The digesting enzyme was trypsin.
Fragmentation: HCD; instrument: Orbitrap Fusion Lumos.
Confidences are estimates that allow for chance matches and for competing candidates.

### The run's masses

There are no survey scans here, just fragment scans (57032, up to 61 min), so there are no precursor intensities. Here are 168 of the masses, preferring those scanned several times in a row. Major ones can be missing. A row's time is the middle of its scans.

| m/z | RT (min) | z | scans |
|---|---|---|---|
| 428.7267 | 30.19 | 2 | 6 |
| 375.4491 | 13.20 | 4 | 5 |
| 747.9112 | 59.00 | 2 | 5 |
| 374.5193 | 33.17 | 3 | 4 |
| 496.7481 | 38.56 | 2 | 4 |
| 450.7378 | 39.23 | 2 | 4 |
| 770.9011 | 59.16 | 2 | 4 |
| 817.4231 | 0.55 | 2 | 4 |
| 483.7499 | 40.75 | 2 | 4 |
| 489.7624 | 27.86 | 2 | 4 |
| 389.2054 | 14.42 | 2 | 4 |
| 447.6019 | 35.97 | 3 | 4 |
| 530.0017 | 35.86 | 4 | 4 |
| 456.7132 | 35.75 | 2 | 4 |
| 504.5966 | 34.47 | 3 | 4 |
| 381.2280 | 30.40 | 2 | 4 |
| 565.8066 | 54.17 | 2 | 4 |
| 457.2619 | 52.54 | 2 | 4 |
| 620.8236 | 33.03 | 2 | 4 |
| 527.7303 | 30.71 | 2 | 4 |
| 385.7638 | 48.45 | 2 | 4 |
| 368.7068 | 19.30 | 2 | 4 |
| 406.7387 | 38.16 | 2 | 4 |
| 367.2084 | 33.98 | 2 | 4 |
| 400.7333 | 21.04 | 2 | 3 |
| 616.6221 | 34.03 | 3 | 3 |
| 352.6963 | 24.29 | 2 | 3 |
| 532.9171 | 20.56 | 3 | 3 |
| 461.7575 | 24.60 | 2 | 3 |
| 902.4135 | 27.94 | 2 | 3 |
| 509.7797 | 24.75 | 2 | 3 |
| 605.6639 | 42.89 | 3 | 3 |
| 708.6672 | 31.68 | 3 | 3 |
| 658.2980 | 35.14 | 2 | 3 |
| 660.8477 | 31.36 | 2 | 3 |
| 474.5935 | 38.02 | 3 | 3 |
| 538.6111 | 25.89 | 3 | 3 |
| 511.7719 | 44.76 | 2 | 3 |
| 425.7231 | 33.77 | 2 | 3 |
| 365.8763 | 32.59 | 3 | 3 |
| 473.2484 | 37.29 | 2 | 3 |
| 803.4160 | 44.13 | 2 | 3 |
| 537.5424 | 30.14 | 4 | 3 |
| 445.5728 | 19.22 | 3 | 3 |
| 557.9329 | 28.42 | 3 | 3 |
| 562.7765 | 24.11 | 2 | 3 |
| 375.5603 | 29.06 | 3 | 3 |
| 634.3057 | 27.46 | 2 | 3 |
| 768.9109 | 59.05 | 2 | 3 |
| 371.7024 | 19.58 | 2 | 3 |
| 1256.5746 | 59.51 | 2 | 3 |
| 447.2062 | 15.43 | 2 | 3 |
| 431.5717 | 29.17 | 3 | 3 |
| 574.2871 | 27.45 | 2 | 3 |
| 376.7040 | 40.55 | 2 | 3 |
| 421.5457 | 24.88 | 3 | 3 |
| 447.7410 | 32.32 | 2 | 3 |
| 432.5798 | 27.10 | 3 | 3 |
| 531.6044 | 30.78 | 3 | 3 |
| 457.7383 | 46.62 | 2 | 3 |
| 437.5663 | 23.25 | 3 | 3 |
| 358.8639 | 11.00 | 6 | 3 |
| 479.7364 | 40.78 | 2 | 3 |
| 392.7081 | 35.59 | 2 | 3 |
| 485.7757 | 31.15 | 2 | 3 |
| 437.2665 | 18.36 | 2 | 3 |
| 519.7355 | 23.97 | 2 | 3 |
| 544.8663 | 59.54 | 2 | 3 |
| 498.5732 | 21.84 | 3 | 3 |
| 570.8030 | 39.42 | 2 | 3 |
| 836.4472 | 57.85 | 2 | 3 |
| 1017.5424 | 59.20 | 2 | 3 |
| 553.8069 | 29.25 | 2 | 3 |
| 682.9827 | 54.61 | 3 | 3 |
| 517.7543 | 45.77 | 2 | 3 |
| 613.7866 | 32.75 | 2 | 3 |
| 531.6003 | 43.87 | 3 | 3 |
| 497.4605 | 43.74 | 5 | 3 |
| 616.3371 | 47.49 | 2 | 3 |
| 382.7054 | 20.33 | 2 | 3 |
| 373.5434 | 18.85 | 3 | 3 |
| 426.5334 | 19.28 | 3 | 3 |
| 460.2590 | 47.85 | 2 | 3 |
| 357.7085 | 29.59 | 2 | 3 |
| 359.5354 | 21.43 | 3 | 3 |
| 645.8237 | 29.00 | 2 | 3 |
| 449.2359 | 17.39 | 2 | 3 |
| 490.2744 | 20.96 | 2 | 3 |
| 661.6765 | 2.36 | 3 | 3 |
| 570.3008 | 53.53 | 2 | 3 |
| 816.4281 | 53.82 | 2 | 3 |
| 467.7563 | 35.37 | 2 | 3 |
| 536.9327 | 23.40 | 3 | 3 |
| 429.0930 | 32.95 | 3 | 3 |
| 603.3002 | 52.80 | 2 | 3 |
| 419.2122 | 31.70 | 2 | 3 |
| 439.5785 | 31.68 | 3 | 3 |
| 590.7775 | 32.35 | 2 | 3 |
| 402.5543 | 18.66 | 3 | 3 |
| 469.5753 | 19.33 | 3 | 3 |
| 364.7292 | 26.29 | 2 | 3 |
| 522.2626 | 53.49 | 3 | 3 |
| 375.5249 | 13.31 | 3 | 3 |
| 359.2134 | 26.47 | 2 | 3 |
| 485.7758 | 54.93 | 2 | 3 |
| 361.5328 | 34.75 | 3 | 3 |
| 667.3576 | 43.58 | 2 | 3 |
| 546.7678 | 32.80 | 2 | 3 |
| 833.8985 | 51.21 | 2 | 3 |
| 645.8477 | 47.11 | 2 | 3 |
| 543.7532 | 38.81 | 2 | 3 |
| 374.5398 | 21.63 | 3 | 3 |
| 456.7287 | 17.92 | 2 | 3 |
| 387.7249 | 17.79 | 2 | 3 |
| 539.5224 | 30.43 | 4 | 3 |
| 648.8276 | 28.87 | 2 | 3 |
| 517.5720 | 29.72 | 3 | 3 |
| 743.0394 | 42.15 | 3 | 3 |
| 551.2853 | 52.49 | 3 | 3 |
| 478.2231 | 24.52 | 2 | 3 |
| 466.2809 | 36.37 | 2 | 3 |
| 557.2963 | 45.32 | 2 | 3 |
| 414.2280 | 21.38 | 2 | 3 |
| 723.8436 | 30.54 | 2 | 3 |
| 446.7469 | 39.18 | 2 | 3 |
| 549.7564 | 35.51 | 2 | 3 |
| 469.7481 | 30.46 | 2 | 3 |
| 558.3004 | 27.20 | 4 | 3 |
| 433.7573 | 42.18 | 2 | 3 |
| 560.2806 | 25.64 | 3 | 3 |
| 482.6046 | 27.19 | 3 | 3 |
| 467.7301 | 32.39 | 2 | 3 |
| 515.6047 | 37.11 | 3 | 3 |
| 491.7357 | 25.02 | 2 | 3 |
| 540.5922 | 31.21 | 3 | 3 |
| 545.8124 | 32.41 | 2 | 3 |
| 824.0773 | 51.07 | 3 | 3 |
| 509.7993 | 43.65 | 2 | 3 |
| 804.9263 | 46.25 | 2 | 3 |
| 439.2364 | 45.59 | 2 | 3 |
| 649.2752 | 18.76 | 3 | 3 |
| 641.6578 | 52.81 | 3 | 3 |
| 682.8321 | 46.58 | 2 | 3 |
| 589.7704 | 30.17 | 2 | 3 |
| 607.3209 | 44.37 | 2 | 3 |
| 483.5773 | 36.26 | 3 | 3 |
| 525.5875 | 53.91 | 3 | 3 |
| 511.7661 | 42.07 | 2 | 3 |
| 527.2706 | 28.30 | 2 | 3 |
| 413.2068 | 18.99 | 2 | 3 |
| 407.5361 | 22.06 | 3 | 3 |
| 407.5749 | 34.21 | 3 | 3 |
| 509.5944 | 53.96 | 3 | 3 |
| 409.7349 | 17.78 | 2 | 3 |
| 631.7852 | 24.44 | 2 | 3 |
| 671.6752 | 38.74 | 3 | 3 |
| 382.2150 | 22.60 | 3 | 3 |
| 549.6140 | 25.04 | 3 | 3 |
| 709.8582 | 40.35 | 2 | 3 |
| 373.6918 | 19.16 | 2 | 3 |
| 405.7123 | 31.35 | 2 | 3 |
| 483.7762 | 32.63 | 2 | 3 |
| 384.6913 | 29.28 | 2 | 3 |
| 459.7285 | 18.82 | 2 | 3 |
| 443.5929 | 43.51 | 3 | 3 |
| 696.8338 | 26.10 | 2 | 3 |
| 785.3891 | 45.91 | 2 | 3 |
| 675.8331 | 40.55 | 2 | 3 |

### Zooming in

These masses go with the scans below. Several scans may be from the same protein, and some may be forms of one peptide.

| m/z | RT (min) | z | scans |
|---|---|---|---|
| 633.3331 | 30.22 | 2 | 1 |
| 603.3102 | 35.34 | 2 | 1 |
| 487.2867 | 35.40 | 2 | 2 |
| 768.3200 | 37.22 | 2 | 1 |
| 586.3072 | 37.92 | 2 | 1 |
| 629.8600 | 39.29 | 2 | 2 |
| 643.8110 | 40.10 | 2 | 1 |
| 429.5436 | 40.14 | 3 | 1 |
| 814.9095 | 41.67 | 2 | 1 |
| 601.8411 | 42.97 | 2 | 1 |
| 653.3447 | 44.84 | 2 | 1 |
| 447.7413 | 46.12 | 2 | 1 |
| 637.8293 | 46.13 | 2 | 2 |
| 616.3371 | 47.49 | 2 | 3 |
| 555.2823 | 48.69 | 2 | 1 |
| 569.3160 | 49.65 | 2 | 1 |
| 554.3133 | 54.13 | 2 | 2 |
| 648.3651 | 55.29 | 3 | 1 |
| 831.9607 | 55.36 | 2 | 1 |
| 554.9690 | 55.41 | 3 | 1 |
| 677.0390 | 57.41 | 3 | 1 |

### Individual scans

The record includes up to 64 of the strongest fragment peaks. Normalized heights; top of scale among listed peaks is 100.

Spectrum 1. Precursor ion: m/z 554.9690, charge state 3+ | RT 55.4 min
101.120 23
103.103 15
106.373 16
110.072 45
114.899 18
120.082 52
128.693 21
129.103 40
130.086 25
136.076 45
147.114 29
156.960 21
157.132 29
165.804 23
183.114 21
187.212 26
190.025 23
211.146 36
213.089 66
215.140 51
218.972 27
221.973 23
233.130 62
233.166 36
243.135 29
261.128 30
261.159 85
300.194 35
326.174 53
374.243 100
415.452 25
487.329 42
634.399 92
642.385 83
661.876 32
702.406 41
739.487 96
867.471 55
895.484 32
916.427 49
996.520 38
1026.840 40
Ions assigned: imm H 110.072, imm F 120.082, y1-H2O+ 129.103, y1-NH3+ 130.086, imm Y 136.076, y1+ 147.114, y3+ 261.159, y4+ 374.243, y5+ 487.329, y6+ 634.399, b8+ 916.427
ID: VSHKDYDAIFILGGK
Estimated confidence: 0.90

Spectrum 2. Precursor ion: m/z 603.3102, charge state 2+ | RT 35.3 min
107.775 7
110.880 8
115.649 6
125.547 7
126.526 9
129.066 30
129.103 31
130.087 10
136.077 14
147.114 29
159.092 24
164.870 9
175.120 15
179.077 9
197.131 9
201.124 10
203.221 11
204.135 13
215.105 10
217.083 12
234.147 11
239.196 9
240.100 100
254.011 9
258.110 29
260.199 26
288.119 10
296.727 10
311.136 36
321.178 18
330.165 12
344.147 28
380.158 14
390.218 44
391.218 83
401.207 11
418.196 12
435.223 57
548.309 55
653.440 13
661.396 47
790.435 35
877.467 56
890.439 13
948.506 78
Ions assigned: y1-H2O+ 129.103, y1-NH3+ 130.087, y1+ 147.114, int SE 217.083, y2+ 234.147, b2-H2O+ 240.100, b2+ 258.110, int ASE 288.119, b3-H2O+ 311.136, y3+ 321.178, int ASEI 401.207, y4-NH3+ 418.196, y4+ 435.223, y5+ 548.309, y6+ 661.396, y7+ 790.435, y8+ 877.467, y9+ 948.506
ID: EQASEIINSSK
Estimated confidence: 0.99

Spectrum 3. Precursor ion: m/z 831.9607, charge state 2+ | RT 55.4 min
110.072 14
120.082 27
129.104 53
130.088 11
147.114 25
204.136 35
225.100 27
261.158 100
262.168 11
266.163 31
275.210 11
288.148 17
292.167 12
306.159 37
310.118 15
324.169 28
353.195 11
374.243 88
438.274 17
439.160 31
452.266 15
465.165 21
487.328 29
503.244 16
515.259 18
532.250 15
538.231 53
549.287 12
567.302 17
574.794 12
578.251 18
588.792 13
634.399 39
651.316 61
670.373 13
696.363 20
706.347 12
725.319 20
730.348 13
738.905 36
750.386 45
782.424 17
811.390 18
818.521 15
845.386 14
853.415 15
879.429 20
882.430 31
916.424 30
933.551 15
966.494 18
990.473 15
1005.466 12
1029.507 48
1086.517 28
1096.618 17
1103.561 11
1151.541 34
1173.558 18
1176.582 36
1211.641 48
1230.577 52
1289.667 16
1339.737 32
The same neutral mass as scan 1, at another charge and at about the same time. Shared peaks include scan 1's b8+, y1+, y3+, y4+, y5+ and y6+.
Ions assigned: imm H 110.072, imm F 120.082, y1-H2O+ 129.104, y1-NH3+ 130.088, y1+ 147.114, y2+ 204.136, int SH 225.100, y3+ 261.158, int HK 266.163, b3-H2O+ 306.159, b3+ 324.169, int SHK 353.195, y4+ 374.243, b4+ 452.266, int DYDA 465.165, y5+ 487.328, b9++ 515.259, b5-H2O+ 549.287, b10++ 588.792, y6+ 634.399, y12++ 670.373, y13++ 738.905, b14-NH3++ 750.386, y14++ 782.424, y8+ 818.521, b7+ 845.386, b8+ 916.424, y9+ 933.551, b9+ 1029.507, y10+ 1096.618, b10+ 1176.582, y11+ 1211.641, b11+ 1289.667, y12+ 1339.737
ID: VSHKDYDAIFILGGK
Estimated confidence: 0.90

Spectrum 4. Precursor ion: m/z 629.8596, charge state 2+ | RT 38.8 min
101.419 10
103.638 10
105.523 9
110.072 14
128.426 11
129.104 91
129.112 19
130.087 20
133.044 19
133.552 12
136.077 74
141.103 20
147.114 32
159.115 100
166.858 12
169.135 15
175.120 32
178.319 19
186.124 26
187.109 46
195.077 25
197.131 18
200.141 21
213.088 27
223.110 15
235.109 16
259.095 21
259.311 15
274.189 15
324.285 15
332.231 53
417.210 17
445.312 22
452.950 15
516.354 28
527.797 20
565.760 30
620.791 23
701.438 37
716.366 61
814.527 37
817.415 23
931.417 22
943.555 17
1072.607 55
Ions assigned: y1-H2O+ 129.104, y1-NH3+ 130.087, y1+ 147.114, a2+ 159.115, b2+ 187.109, y2+ 332.231, y3+ 445.312, y4+ 516.354, y9-H2O++ 527.797, y6+ 701.438, y7+ 814.527, y8+ 943.555, y9+ 1072.607
ID: SVEELNAAIK[Carbamidomethyl]K
Estimated confidence: 0.90

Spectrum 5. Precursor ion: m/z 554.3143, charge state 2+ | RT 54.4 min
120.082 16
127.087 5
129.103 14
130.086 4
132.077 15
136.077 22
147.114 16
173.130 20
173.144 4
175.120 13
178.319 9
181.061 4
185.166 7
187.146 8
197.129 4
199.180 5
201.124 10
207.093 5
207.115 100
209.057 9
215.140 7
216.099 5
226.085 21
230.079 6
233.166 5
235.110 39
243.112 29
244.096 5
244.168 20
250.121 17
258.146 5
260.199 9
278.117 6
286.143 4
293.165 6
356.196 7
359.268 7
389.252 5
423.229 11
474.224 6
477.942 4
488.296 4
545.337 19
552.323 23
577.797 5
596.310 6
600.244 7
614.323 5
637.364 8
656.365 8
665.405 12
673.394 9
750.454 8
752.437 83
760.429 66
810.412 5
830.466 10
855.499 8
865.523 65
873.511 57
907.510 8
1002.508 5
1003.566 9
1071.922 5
Ions assigned: imm Y 136.077, y1+ 175.120, b2-NH3+ 226.085, b2+ 243.112, b3+ 356.196, y3+ 389.252, y8-H2O++ 488.296, y4+ 552.323, y5+ 665.405, y6+ 752.437, y7+ 865.523
ID: NQISIYTIR
Estimated confidence: 0.99

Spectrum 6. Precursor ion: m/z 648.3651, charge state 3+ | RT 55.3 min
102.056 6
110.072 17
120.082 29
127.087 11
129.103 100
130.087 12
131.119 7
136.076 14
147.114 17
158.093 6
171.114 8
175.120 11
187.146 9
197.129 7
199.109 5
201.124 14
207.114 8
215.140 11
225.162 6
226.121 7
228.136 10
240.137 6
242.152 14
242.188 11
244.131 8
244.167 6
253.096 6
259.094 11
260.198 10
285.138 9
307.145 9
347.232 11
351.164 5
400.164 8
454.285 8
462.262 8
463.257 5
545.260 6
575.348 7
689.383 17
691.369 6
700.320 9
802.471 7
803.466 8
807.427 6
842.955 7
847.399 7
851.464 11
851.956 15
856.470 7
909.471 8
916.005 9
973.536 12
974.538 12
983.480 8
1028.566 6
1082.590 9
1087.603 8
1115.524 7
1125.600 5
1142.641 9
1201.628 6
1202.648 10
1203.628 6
Ions assigned: imm E 102.056, y1-H2O+ 129.103, y1-NH3+ 130.087, y1+ 147.114, b2-NH3+ 225.162, b2+ 242.188, y2+ 260.198, y3+ 347.232, y4+ 462.262, y5+ 575.348, y6+ 689.383, y7+ 802.471, y15-NH3++ 842.955, y15++ 851.464, b7+ 856.470, y9+ 974.538, y10+ 1087.603, y11+ 1202.648
ID: IKEEIKDLGN[Deamidated]INIDSIK
Estimated confidence: 0.90

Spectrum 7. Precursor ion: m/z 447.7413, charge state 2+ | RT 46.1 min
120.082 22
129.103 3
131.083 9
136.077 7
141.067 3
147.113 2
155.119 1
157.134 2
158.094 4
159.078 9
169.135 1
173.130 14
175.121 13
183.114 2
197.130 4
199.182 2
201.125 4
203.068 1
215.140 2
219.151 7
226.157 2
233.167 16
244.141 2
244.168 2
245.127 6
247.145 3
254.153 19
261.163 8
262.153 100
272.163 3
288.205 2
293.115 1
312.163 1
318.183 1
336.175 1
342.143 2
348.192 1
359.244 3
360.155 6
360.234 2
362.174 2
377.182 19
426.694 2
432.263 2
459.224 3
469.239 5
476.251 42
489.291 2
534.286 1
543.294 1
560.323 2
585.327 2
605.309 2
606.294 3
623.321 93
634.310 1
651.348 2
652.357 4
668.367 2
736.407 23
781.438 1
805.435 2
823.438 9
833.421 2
Ions assigned: imm F 120.082, a2+ 131.083, b2-H2O+ 141.067, y1-NH3+ 158.094, b2+ 159.078, int SL-CO 173.130, y1+ 175.121, int SL-H2O 183.114, int SL 201.125, int DS 203.068, int FV-CO 219.151, int LF-CO 233.167, y2-H2O+ 244.141, a3+ 244.168, y2-NH3+ 245.127, int FV 247.145, b3-H2O+ 254.153, int LF 261.163, y2+ 262.153, b3+ 272.163, y5++ 312.163, int SLF 348.192, y3-NH3+ 360.155, int LFV 360.234, int FVD 362.174, y3+ 377.182, y4-NH3+ 459.224, y4+ 476.251, y5-H2O+ 605.309, y5-NH3+ 606.294, y5+ 623.321, y6+ 736.407, y7-H2O+ 805.435, y7+ 823.438
ID: ASLFVDSR
Estimated confidence: 0.99

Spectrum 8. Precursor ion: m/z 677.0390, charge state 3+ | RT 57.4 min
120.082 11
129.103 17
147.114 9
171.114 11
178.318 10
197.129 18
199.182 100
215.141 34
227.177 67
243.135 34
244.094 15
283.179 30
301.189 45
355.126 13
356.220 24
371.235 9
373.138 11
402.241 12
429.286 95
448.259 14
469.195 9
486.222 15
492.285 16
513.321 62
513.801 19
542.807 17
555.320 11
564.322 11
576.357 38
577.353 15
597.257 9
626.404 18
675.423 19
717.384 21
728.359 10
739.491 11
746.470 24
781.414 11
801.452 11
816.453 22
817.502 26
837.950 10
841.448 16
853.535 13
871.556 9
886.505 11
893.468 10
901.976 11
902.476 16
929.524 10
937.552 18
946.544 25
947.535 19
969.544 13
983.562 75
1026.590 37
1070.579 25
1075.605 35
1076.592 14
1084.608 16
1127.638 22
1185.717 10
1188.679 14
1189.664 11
Ions assigned: imm F 120.082, y1-H2O+ 129.103, y1+ 147.114, a2+ 199.182, b2+ 227.177, int PGK 283.179, int EDQ-H2O 355.126, b3+ 356.220, int EDQ 373.138, y4+ 429.286, int IEDQ 486.222, y5+ 576.357, y6+ 675.423, y7+ 746.470, y8+ 817.502, b7+ 841.448, y16-NH3++ 893.468, y16++ 901.976, y16++ isotope 902.476, y9-NH3+ 929.524, y9+ 946.544, y11+ 1188.679
ID: LLEIEDQLEEAAVFPGKK
Estimated confidence: 0.99

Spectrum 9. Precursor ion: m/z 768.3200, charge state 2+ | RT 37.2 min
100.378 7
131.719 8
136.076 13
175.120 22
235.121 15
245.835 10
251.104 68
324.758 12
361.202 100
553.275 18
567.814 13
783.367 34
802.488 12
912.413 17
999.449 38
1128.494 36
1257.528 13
Ions assigned: imm Y 136.076, y1+ 175.120, a2+ 251.104, y4+ 553.275, y6+ 783.367, y7+ 912.413, y8+ 999.449, y9+ 1128.494, y10+ 1257.528
ID: DYEESETEYSQR
Estimated confidence: 0.99

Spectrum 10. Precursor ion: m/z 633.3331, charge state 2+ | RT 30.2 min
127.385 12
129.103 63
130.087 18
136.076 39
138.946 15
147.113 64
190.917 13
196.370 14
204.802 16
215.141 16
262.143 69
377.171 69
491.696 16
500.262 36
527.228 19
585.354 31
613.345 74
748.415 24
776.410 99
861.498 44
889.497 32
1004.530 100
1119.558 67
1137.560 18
Ions assigned: y1-H2O+ 129.103, y1-NH3+ 130.087, imm Y 136.076, y1+ 147.113, y2+ 262.143, y3+ 377.171, b6+ 500.262, a7+ 585.354, b7+ 613.345, a8+ 748.415, b8+ 776.410, a9+ 861.498, b9+ 889.497, b10+ 1004.530, b11+ 1119.558
ID: RTGGGAIYIDDK
Estimated confidence: 0.99

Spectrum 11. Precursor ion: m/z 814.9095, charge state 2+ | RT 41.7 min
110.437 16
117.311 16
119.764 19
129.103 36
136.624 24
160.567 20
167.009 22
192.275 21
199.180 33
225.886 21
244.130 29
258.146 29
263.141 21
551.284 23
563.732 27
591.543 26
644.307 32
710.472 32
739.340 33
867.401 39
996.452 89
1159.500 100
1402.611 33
Ions assigned: a2+ 199.180, int DK 244.130, y11++ 644.307, y7+ 739.340, y8+ 867.401, y9+ 996.452, y10+ 1159.500, y12+ 1402.611
ID: IIDKYQ[Deamidated]QSSFEGGR
Estimated confidence: 0.85

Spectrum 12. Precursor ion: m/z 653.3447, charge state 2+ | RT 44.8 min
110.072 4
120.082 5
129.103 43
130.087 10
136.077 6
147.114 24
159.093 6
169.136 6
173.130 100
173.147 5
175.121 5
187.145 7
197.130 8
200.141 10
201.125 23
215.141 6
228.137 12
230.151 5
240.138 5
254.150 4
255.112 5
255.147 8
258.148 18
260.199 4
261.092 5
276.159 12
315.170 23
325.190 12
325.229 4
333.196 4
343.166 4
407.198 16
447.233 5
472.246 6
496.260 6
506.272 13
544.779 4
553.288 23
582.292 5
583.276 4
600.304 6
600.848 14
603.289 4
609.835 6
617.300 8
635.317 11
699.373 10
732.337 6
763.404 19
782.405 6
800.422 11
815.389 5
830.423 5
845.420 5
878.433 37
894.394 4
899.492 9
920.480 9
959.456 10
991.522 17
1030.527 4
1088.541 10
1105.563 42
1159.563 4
Ions assigned: y1-H2O+ 129.103, y1-NH3+ 130.087, y1+ 147.114, a2+ 173.130, int IN-CO 200.141, b2+ 201.125, int IN 228.137, y2-H2O+ 258.148, int ME 261.092, y2+ 276.159, b3+ 315.170, int NLD 343.166, y3+ 407.198, int DKEV 472.246, y8++ 496.260, y4+ 506.272, y9-NH3++ 544.779, y9++ 553.288, y10++ 609.835, y5-H2O+ 617.300, y5+ 635.317, y6+ 763.404, b7-H2O+ 782.405, b7+ 800.422, y7+ 878.433, b8+ 899.492, y8+ 991.522, b9+ 1030.527, y9-NH3+ 1088.541, y9+ 1105.563, b10+ 1159.563
ID: SINLDKEVMEK
Estimated confidence: 0.99

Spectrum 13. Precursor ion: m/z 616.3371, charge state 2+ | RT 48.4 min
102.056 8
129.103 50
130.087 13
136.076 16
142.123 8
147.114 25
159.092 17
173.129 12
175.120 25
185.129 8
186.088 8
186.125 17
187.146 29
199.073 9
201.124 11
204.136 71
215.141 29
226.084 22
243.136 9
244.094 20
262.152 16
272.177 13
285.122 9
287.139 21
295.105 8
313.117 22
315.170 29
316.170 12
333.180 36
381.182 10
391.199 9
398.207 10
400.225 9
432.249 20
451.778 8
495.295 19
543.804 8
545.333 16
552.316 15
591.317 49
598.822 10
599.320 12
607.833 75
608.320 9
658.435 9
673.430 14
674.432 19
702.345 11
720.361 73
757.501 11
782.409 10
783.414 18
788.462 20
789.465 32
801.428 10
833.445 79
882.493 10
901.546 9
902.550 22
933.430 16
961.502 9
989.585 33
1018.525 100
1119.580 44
Ions assigned: a1+ 102.056, y1-H2O+ 129.103, y1-NH3+ 130.087, y1+ 147.114, y2-H2O+ 186.125, y2+ 204.136, b2-H2O+ 226.084, b2+ 244.094, b3-H2O+ 313.117, y3-H2O+ 315.170, y3+ 333.180, y4+ 432.249, y5+ 545.333, y6+ 673.430, b7-H2O+ 782.409, y7+ 788.462, y8+ 901.546
ID: ENSLDKLVEGK
Estimated confidence: 0.99

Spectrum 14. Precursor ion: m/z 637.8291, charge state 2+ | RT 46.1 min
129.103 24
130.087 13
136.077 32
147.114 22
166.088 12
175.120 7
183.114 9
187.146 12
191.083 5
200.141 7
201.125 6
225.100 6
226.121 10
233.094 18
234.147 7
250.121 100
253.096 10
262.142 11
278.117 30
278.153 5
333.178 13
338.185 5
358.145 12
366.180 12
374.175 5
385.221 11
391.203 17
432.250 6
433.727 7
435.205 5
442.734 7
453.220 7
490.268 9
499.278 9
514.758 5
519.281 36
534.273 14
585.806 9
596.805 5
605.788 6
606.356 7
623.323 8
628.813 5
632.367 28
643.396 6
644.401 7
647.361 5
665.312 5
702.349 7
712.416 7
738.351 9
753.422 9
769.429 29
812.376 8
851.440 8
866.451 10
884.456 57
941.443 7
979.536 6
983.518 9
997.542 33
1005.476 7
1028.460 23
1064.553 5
Ions assigned: y1-H2O+ 129.103, y1-NH3+ 130.087, imm Y 136.077, y1+ 147.114, int IS-H2O 183.114, int IS 201.125, int DH-CO 225.100, a2+ 250.121, int DH 253.096, y2+ 262.142, b2+ 278.117, y3+ 333.178, int HIS 338.185, int LDH 366.180, b3-NH3+ 374.175, y7++ 385.221, b3+ 391.203, y4+ 432.250, y8-H2O++ 433.727, y8++ 442.734, y9-H2O++ 490.268, y9++ 499.278, y5+ 519.281, precursor-H2O++ 628.813, y6+ 632.367, y7+ 769.429, y8-H2O+ 866.451, y8+ 884.456, y9-H2O+ 979.536, y9+ 997.542
ID: NYLDHISVADK
Estimated confidence: 0.99

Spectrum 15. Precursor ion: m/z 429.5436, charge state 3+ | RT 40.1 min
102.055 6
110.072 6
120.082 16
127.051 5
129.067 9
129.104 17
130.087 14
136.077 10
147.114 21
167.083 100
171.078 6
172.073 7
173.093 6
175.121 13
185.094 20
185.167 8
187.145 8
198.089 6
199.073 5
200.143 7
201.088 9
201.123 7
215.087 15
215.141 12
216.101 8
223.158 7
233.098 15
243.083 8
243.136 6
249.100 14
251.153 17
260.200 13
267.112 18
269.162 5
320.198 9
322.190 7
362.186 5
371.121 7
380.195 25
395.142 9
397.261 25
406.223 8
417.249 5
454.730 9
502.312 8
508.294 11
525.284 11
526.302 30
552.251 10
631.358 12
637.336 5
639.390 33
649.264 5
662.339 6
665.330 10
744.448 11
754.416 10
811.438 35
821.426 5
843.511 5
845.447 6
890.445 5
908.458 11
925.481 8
Ions assigned: a1+ 102.055, imm H 110.072, y1-H2O+ 129.104, y1-NH3+ 130.087, y1+ 147.114, a2+ 233.098, b2-H2O+ 243.083, y2+ 260.200, y5++ 320.198, int LEH-H2O 362.186, int LEH 380.195, y3+ 397.261, y7++ 406.223, y8-NH3++ 454.730, y4-H2O+ 508.294, y4+ 526.302, y5+ 639.390, y6+ 754.416, y7+ 811.438, y8-NH3+ 908.458, y8+ 925.481
ID: EMTNGDLEHLK
Estimated confidence: 0.99

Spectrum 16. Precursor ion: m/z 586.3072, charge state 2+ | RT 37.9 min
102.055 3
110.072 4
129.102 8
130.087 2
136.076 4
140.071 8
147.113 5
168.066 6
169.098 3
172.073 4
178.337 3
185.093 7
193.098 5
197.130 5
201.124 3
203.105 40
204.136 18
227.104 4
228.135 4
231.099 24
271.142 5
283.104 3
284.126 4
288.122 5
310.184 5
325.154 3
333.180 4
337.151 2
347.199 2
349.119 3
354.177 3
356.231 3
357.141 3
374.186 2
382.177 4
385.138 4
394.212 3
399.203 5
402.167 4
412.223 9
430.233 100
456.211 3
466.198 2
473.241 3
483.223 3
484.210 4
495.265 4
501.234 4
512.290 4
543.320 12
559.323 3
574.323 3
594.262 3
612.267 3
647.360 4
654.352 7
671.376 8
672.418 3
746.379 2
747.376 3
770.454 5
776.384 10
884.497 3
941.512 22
Ions assigned: imm E 102.055, y1-H2O+ 129.102, y1-NH3+ 130.087, y1+ 147.113, int GN 172.073, a2+ 203.105, y2+ 204.136, int PE 227.104, int VQ 228.135, b2+ 231.099, int GNV 271.142, int PEG 284.126, b3+ 288.122, y3+ 333.180, b4-NH3+ 385.138, int GNVQ 399.203, b4+ 402.167, y4-H2O+ 412.223, y4+ 430.233, a5+ 473.241, b5-H2O+ 483.223, b5-NH3+ 484.210, b5+ 501.234, y5+ 543.320, b6-NH3+ 612.267, y6-NH3+ 654.352, y6+ 671.376, y7+ 770.454, y8+ 884.497, y9+ 941.512
ID: TEGNVQIPEGK
Estimated confidence: 0.99

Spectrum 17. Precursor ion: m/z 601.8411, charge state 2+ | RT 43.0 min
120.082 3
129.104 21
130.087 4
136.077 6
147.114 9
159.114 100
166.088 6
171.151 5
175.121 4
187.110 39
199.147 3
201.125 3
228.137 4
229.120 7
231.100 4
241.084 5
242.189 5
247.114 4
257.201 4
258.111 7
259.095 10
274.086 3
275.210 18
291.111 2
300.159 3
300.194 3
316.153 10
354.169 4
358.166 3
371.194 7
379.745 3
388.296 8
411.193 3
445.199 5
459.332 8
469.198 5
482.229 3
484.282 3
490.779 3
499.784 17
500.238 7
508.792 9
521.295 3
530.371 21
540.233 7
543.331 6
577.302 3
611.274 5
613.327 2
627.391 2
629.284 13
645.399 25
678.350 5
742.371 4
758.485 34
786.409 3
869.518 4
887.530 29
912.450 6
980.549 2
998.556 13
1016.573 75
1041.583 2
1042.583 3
Relative to scan 4, this peptide measures about 56.04 Da lighter. Recurring here: that scan's b2+ and y1+. Moved by the same mass: that scan's y6+ to 645.399, y7+ to 758.485, y8+ to 887.530, y9+ to 1016.573.
Ions assigned: y1-H2O+ 129.104, y1-NH3+ 130.087, y1+ 147.114, a2+ 159.114, b2+ 187.110, int VE-CO 201.125, int VE 229.120, int EE-CO 231.100, int EE-H2O 241.084, int IK 242.189, y2-H2O+ 257.201, int N[Deamidated]AA 258.111, int EE 259.095, y2+ 275.210, int LN[Deamidated]A 300.159, b3+ 316.153, int VEE 358.166, int LN[Deamidated]AA 371.194, y7++ 379.745, y3+ 388.296, b4+ 445.199, y4+ 459.332, y9-H2O++ 499.784, y9++ 508.792, y5+ 530.371, y6+ 645.399, y7+ 758.485, y8-H2O+ 869.518, y8+ 887.530, y9-H2O+ 998.556, y9+ 1016.573
ID: SVEELN[Deamidated]AAIKK
Estimated confidence: 0.99

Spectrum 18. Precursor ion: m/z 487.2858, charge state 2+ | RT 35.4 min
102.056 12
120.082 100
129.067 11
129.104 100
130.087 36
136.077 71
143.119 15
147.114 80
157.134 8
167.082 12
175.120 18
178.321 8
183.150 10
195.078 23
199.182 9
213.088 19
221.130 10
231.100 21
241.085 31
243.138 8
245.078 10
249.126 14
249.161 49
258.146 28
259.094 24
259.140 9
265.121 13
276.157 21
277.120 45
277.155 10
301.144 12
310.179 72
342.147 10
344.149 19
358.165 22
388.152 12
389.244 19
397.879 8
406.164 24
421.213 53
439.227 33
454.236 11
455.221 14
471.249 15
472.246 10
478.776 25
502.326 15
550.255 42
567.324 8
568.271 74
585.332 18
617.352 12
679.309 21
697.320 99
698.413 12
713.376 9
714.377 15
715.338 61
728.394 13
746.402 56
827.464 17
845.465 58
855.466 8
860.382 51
Ions assigned: imm E 102.056, y1-H2O+ 129.104, y1-NH3+ 130.087, y1+ 147.114, y2-H2O+ 258.146, y2+ 276.157, int VQ[Deamidated]D 344.149, int Q[Deamidated]DI 358.165, y3+ 389.244, b4-H2O+ 454.236, b4-NH3+ 455.221, int Q[Deamidated]DIL 471.249, b4+ 472.246, precursor-NH3++ 478.776, y4+ 502.326, b5-H2O+ 567.324, b5+ 585.332, y5+ 617.352, b6+ 698.413, y6-H2O+ 728.394, y6+ 746.402, b7+ 827.464, y7+ 845.465
ID: KVQ[Deamidated]DILEK
Estimated confidence: 0.99

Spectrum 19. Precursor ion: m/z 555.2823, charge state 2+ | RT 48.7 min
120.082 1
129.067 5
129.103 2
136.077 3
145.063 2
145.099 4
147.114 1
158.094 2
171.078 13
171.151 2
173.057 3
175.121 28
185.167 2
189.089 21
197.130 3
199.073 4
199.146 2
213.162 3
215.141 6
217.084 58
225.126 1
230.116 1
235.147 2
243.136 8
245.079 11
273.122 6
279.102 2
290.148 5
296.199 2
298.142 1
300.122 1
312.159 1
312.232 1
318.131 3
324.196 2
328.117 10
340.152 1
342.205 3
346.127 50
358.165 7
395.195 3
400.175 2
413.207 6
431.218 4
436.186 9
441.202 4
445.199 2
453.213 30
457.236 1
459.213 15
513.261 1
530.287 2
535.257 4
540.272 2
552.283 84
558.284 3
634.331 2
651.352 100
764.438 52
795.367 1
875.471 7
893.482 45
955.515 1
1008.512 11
Ions assigned: imm Y 136.077, y1-NH3+ 158.094, int VV-CO 171.151, y1+ 175.121, int LV-CO 185.167, a2+ 189.089, b2-H2O+ 199.073, int VV 199.146, int LV 213.162, int EL-CO 215.141, b2+ 217.084, int EL-H2O 225.126, int EL 243.136, int DE 245.079, y2-NH3+ 273.122, int YD 279.102, y2+ 290.148, int LVV 312.232, a3+ 318.131, int ELV-H2O 324.196, b3-H2O+ 328.117, int DEL-H2O 340.152, int ELV 342.205, b3+ 346.127, int DEL 358.165, a4+ 431.218, y3-NH3+ 436.186, b4-H2O+ 441.202, y3+ 453.213, int DELV 457.236, b4+ 459.213, a5+ 530.287, y4-NH3+ 535.257, b5-H2O+ 540.272, y4+ 552.283, b5+ 558.284, y5-NH3+ 634.331, y5+ 651.352, y6+ 764.438, y7-H2O+ 875.471, y7+ 893.482, y8+ 1008.512
ID: TDELVVYDR
Estimated confidence: 0.99

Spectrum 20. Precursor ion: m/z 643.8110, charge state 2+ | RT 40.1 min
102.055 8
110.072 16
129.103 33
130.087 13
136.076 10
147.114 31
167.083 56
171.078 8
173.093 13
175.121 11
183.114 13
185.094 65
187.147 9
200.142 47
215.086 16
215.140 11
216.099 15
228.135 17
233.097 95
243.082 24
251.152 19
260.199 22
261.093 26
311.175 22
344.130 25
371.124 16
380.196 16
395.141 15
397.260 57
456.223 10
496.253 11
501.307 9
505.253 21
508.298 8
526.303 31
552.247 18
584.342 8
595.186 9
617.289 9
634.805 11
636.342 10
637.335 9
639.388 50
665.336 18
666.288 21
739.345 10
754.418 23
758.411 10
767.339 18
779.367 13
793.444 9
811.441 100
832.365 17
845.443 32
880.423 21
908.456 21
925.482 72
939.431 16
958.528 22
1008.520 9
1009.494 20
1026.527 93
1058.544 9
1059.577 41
Same neutral mass as scan 15, in a different charge state and at about the same time. Recurring here: scan 15's y1+, y2+, y3+, y4+, y5+, y6+, y7+ and y8+.
Ions assigned: a1+ 102.055, imm H 110.072, y1-H2O+ 129.103, y1-NH3+ 130.087, y1+ 147.114, int TN 216.099, a2+ 233.097, b2-H2O+ 243.082, int HL 251.152, y2+ 260.199, b2+ 261.093, b3-H2O+ 344.130, int LEH 380.196, y3+ 397.260, y9-NH3++ 505.253, y4-H2O+ 508.298, y4+ 526.303, precursor-H2O++ 634.805, y5+ 639.388, y6+ 754.418, y7+ 811.441, y8-NH3+ 908.456, y8+ 925.482, y9-H2O+ 1008.520, y9+ 1026.527
ID: EMTNGDLEHLK
Estimated confidence: 0.99

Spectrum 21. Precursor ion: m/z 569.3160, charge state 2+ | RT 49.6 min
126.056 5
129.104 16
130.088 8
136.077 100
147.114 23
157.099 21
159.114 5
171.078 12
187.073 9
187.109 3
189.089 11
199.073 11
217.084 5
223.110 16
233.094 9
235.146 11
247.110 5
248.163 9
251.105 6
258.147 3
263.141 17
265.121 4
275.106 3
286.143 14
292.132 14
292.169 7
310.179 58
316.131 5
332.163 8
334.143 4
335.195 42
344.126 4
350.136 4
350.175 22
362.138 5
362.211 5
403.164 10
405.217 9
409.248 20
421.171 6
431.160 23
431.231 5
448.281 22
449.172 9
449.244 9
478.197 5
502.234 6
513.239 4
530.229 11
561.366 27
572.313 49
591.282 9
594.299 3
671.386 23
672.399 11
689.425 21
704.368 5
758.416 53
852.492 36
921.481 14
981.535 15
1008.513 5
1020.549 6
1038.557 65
Ions assigned: a2+ 129.104, y1-NH3+ 130.088, imm Y 136.077, y1+ 147.114, b2+ 157.099, int ST-H2O 171.078, int GE 187.073, int ST 189.089, y2+ 248.163, a3+ 258.147, b3+ 286.143, int YQ 292.132, y3+ 335.195, int GEY 350.136, int YQL 405.217, y4+ 448.281, int GEYQ 478.197, y5+ 561.366, y6-NH3+ 672.399, y6+ 689.425, y7+ 852.492, y8+ 981.535, y9-H2O+ 1020.549, y9+ 1038.557
ID: VGEYQLISTK
Estimated confidence: 0.99

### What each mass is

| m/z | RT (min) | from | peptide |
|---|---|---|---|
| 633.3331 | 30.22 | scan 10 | RTGGGAIYIDDK |
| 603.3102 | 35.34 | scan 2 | EQASEIINSSK |
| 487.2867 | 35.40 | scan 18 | KVQ[Deamidated]DILEK |
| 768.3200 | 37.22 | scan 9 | DYEESETEYSQR |
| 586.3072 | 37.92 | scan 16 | TEGNVQIPEGK |
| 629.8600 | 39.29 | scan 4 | SVEELNAAIK[Carbamidomethyl]K |
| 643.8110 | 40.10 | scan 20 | EMTNGDLEHLK |
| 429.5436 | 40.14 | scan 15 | EMTNGDLEHLK |
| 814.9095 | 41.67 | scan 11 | IIDKYQ[Deamidated]QSSFEGGR |
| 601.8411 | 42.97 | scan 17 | SVEELN[Deamidated]AAIKK |
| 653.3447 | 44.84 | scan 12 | SINLDKEVMEK |
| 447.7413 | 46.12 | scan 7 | ASLFVDSR |
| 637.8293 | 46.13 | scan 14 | NYLDHISVADK |
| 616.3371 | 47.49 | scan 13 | ENSLDKLVEGK |
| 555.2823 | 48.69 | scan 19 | TDELVVYDR |
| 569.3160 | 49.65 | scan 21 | VGEYQLISTK |
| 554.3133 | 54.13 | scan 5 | NQISIYTIR |
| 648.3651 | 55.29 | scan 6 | IKEEIKDLGN[Deamidated]INIDSIK |
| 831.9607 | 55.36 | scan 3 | VSHKDYDAIFILGGK |
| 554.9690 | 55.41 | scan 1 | VSHKDYDAIFILGGK |
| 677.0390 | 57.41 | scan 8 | LLEIEDQLEEAAVFPGKK |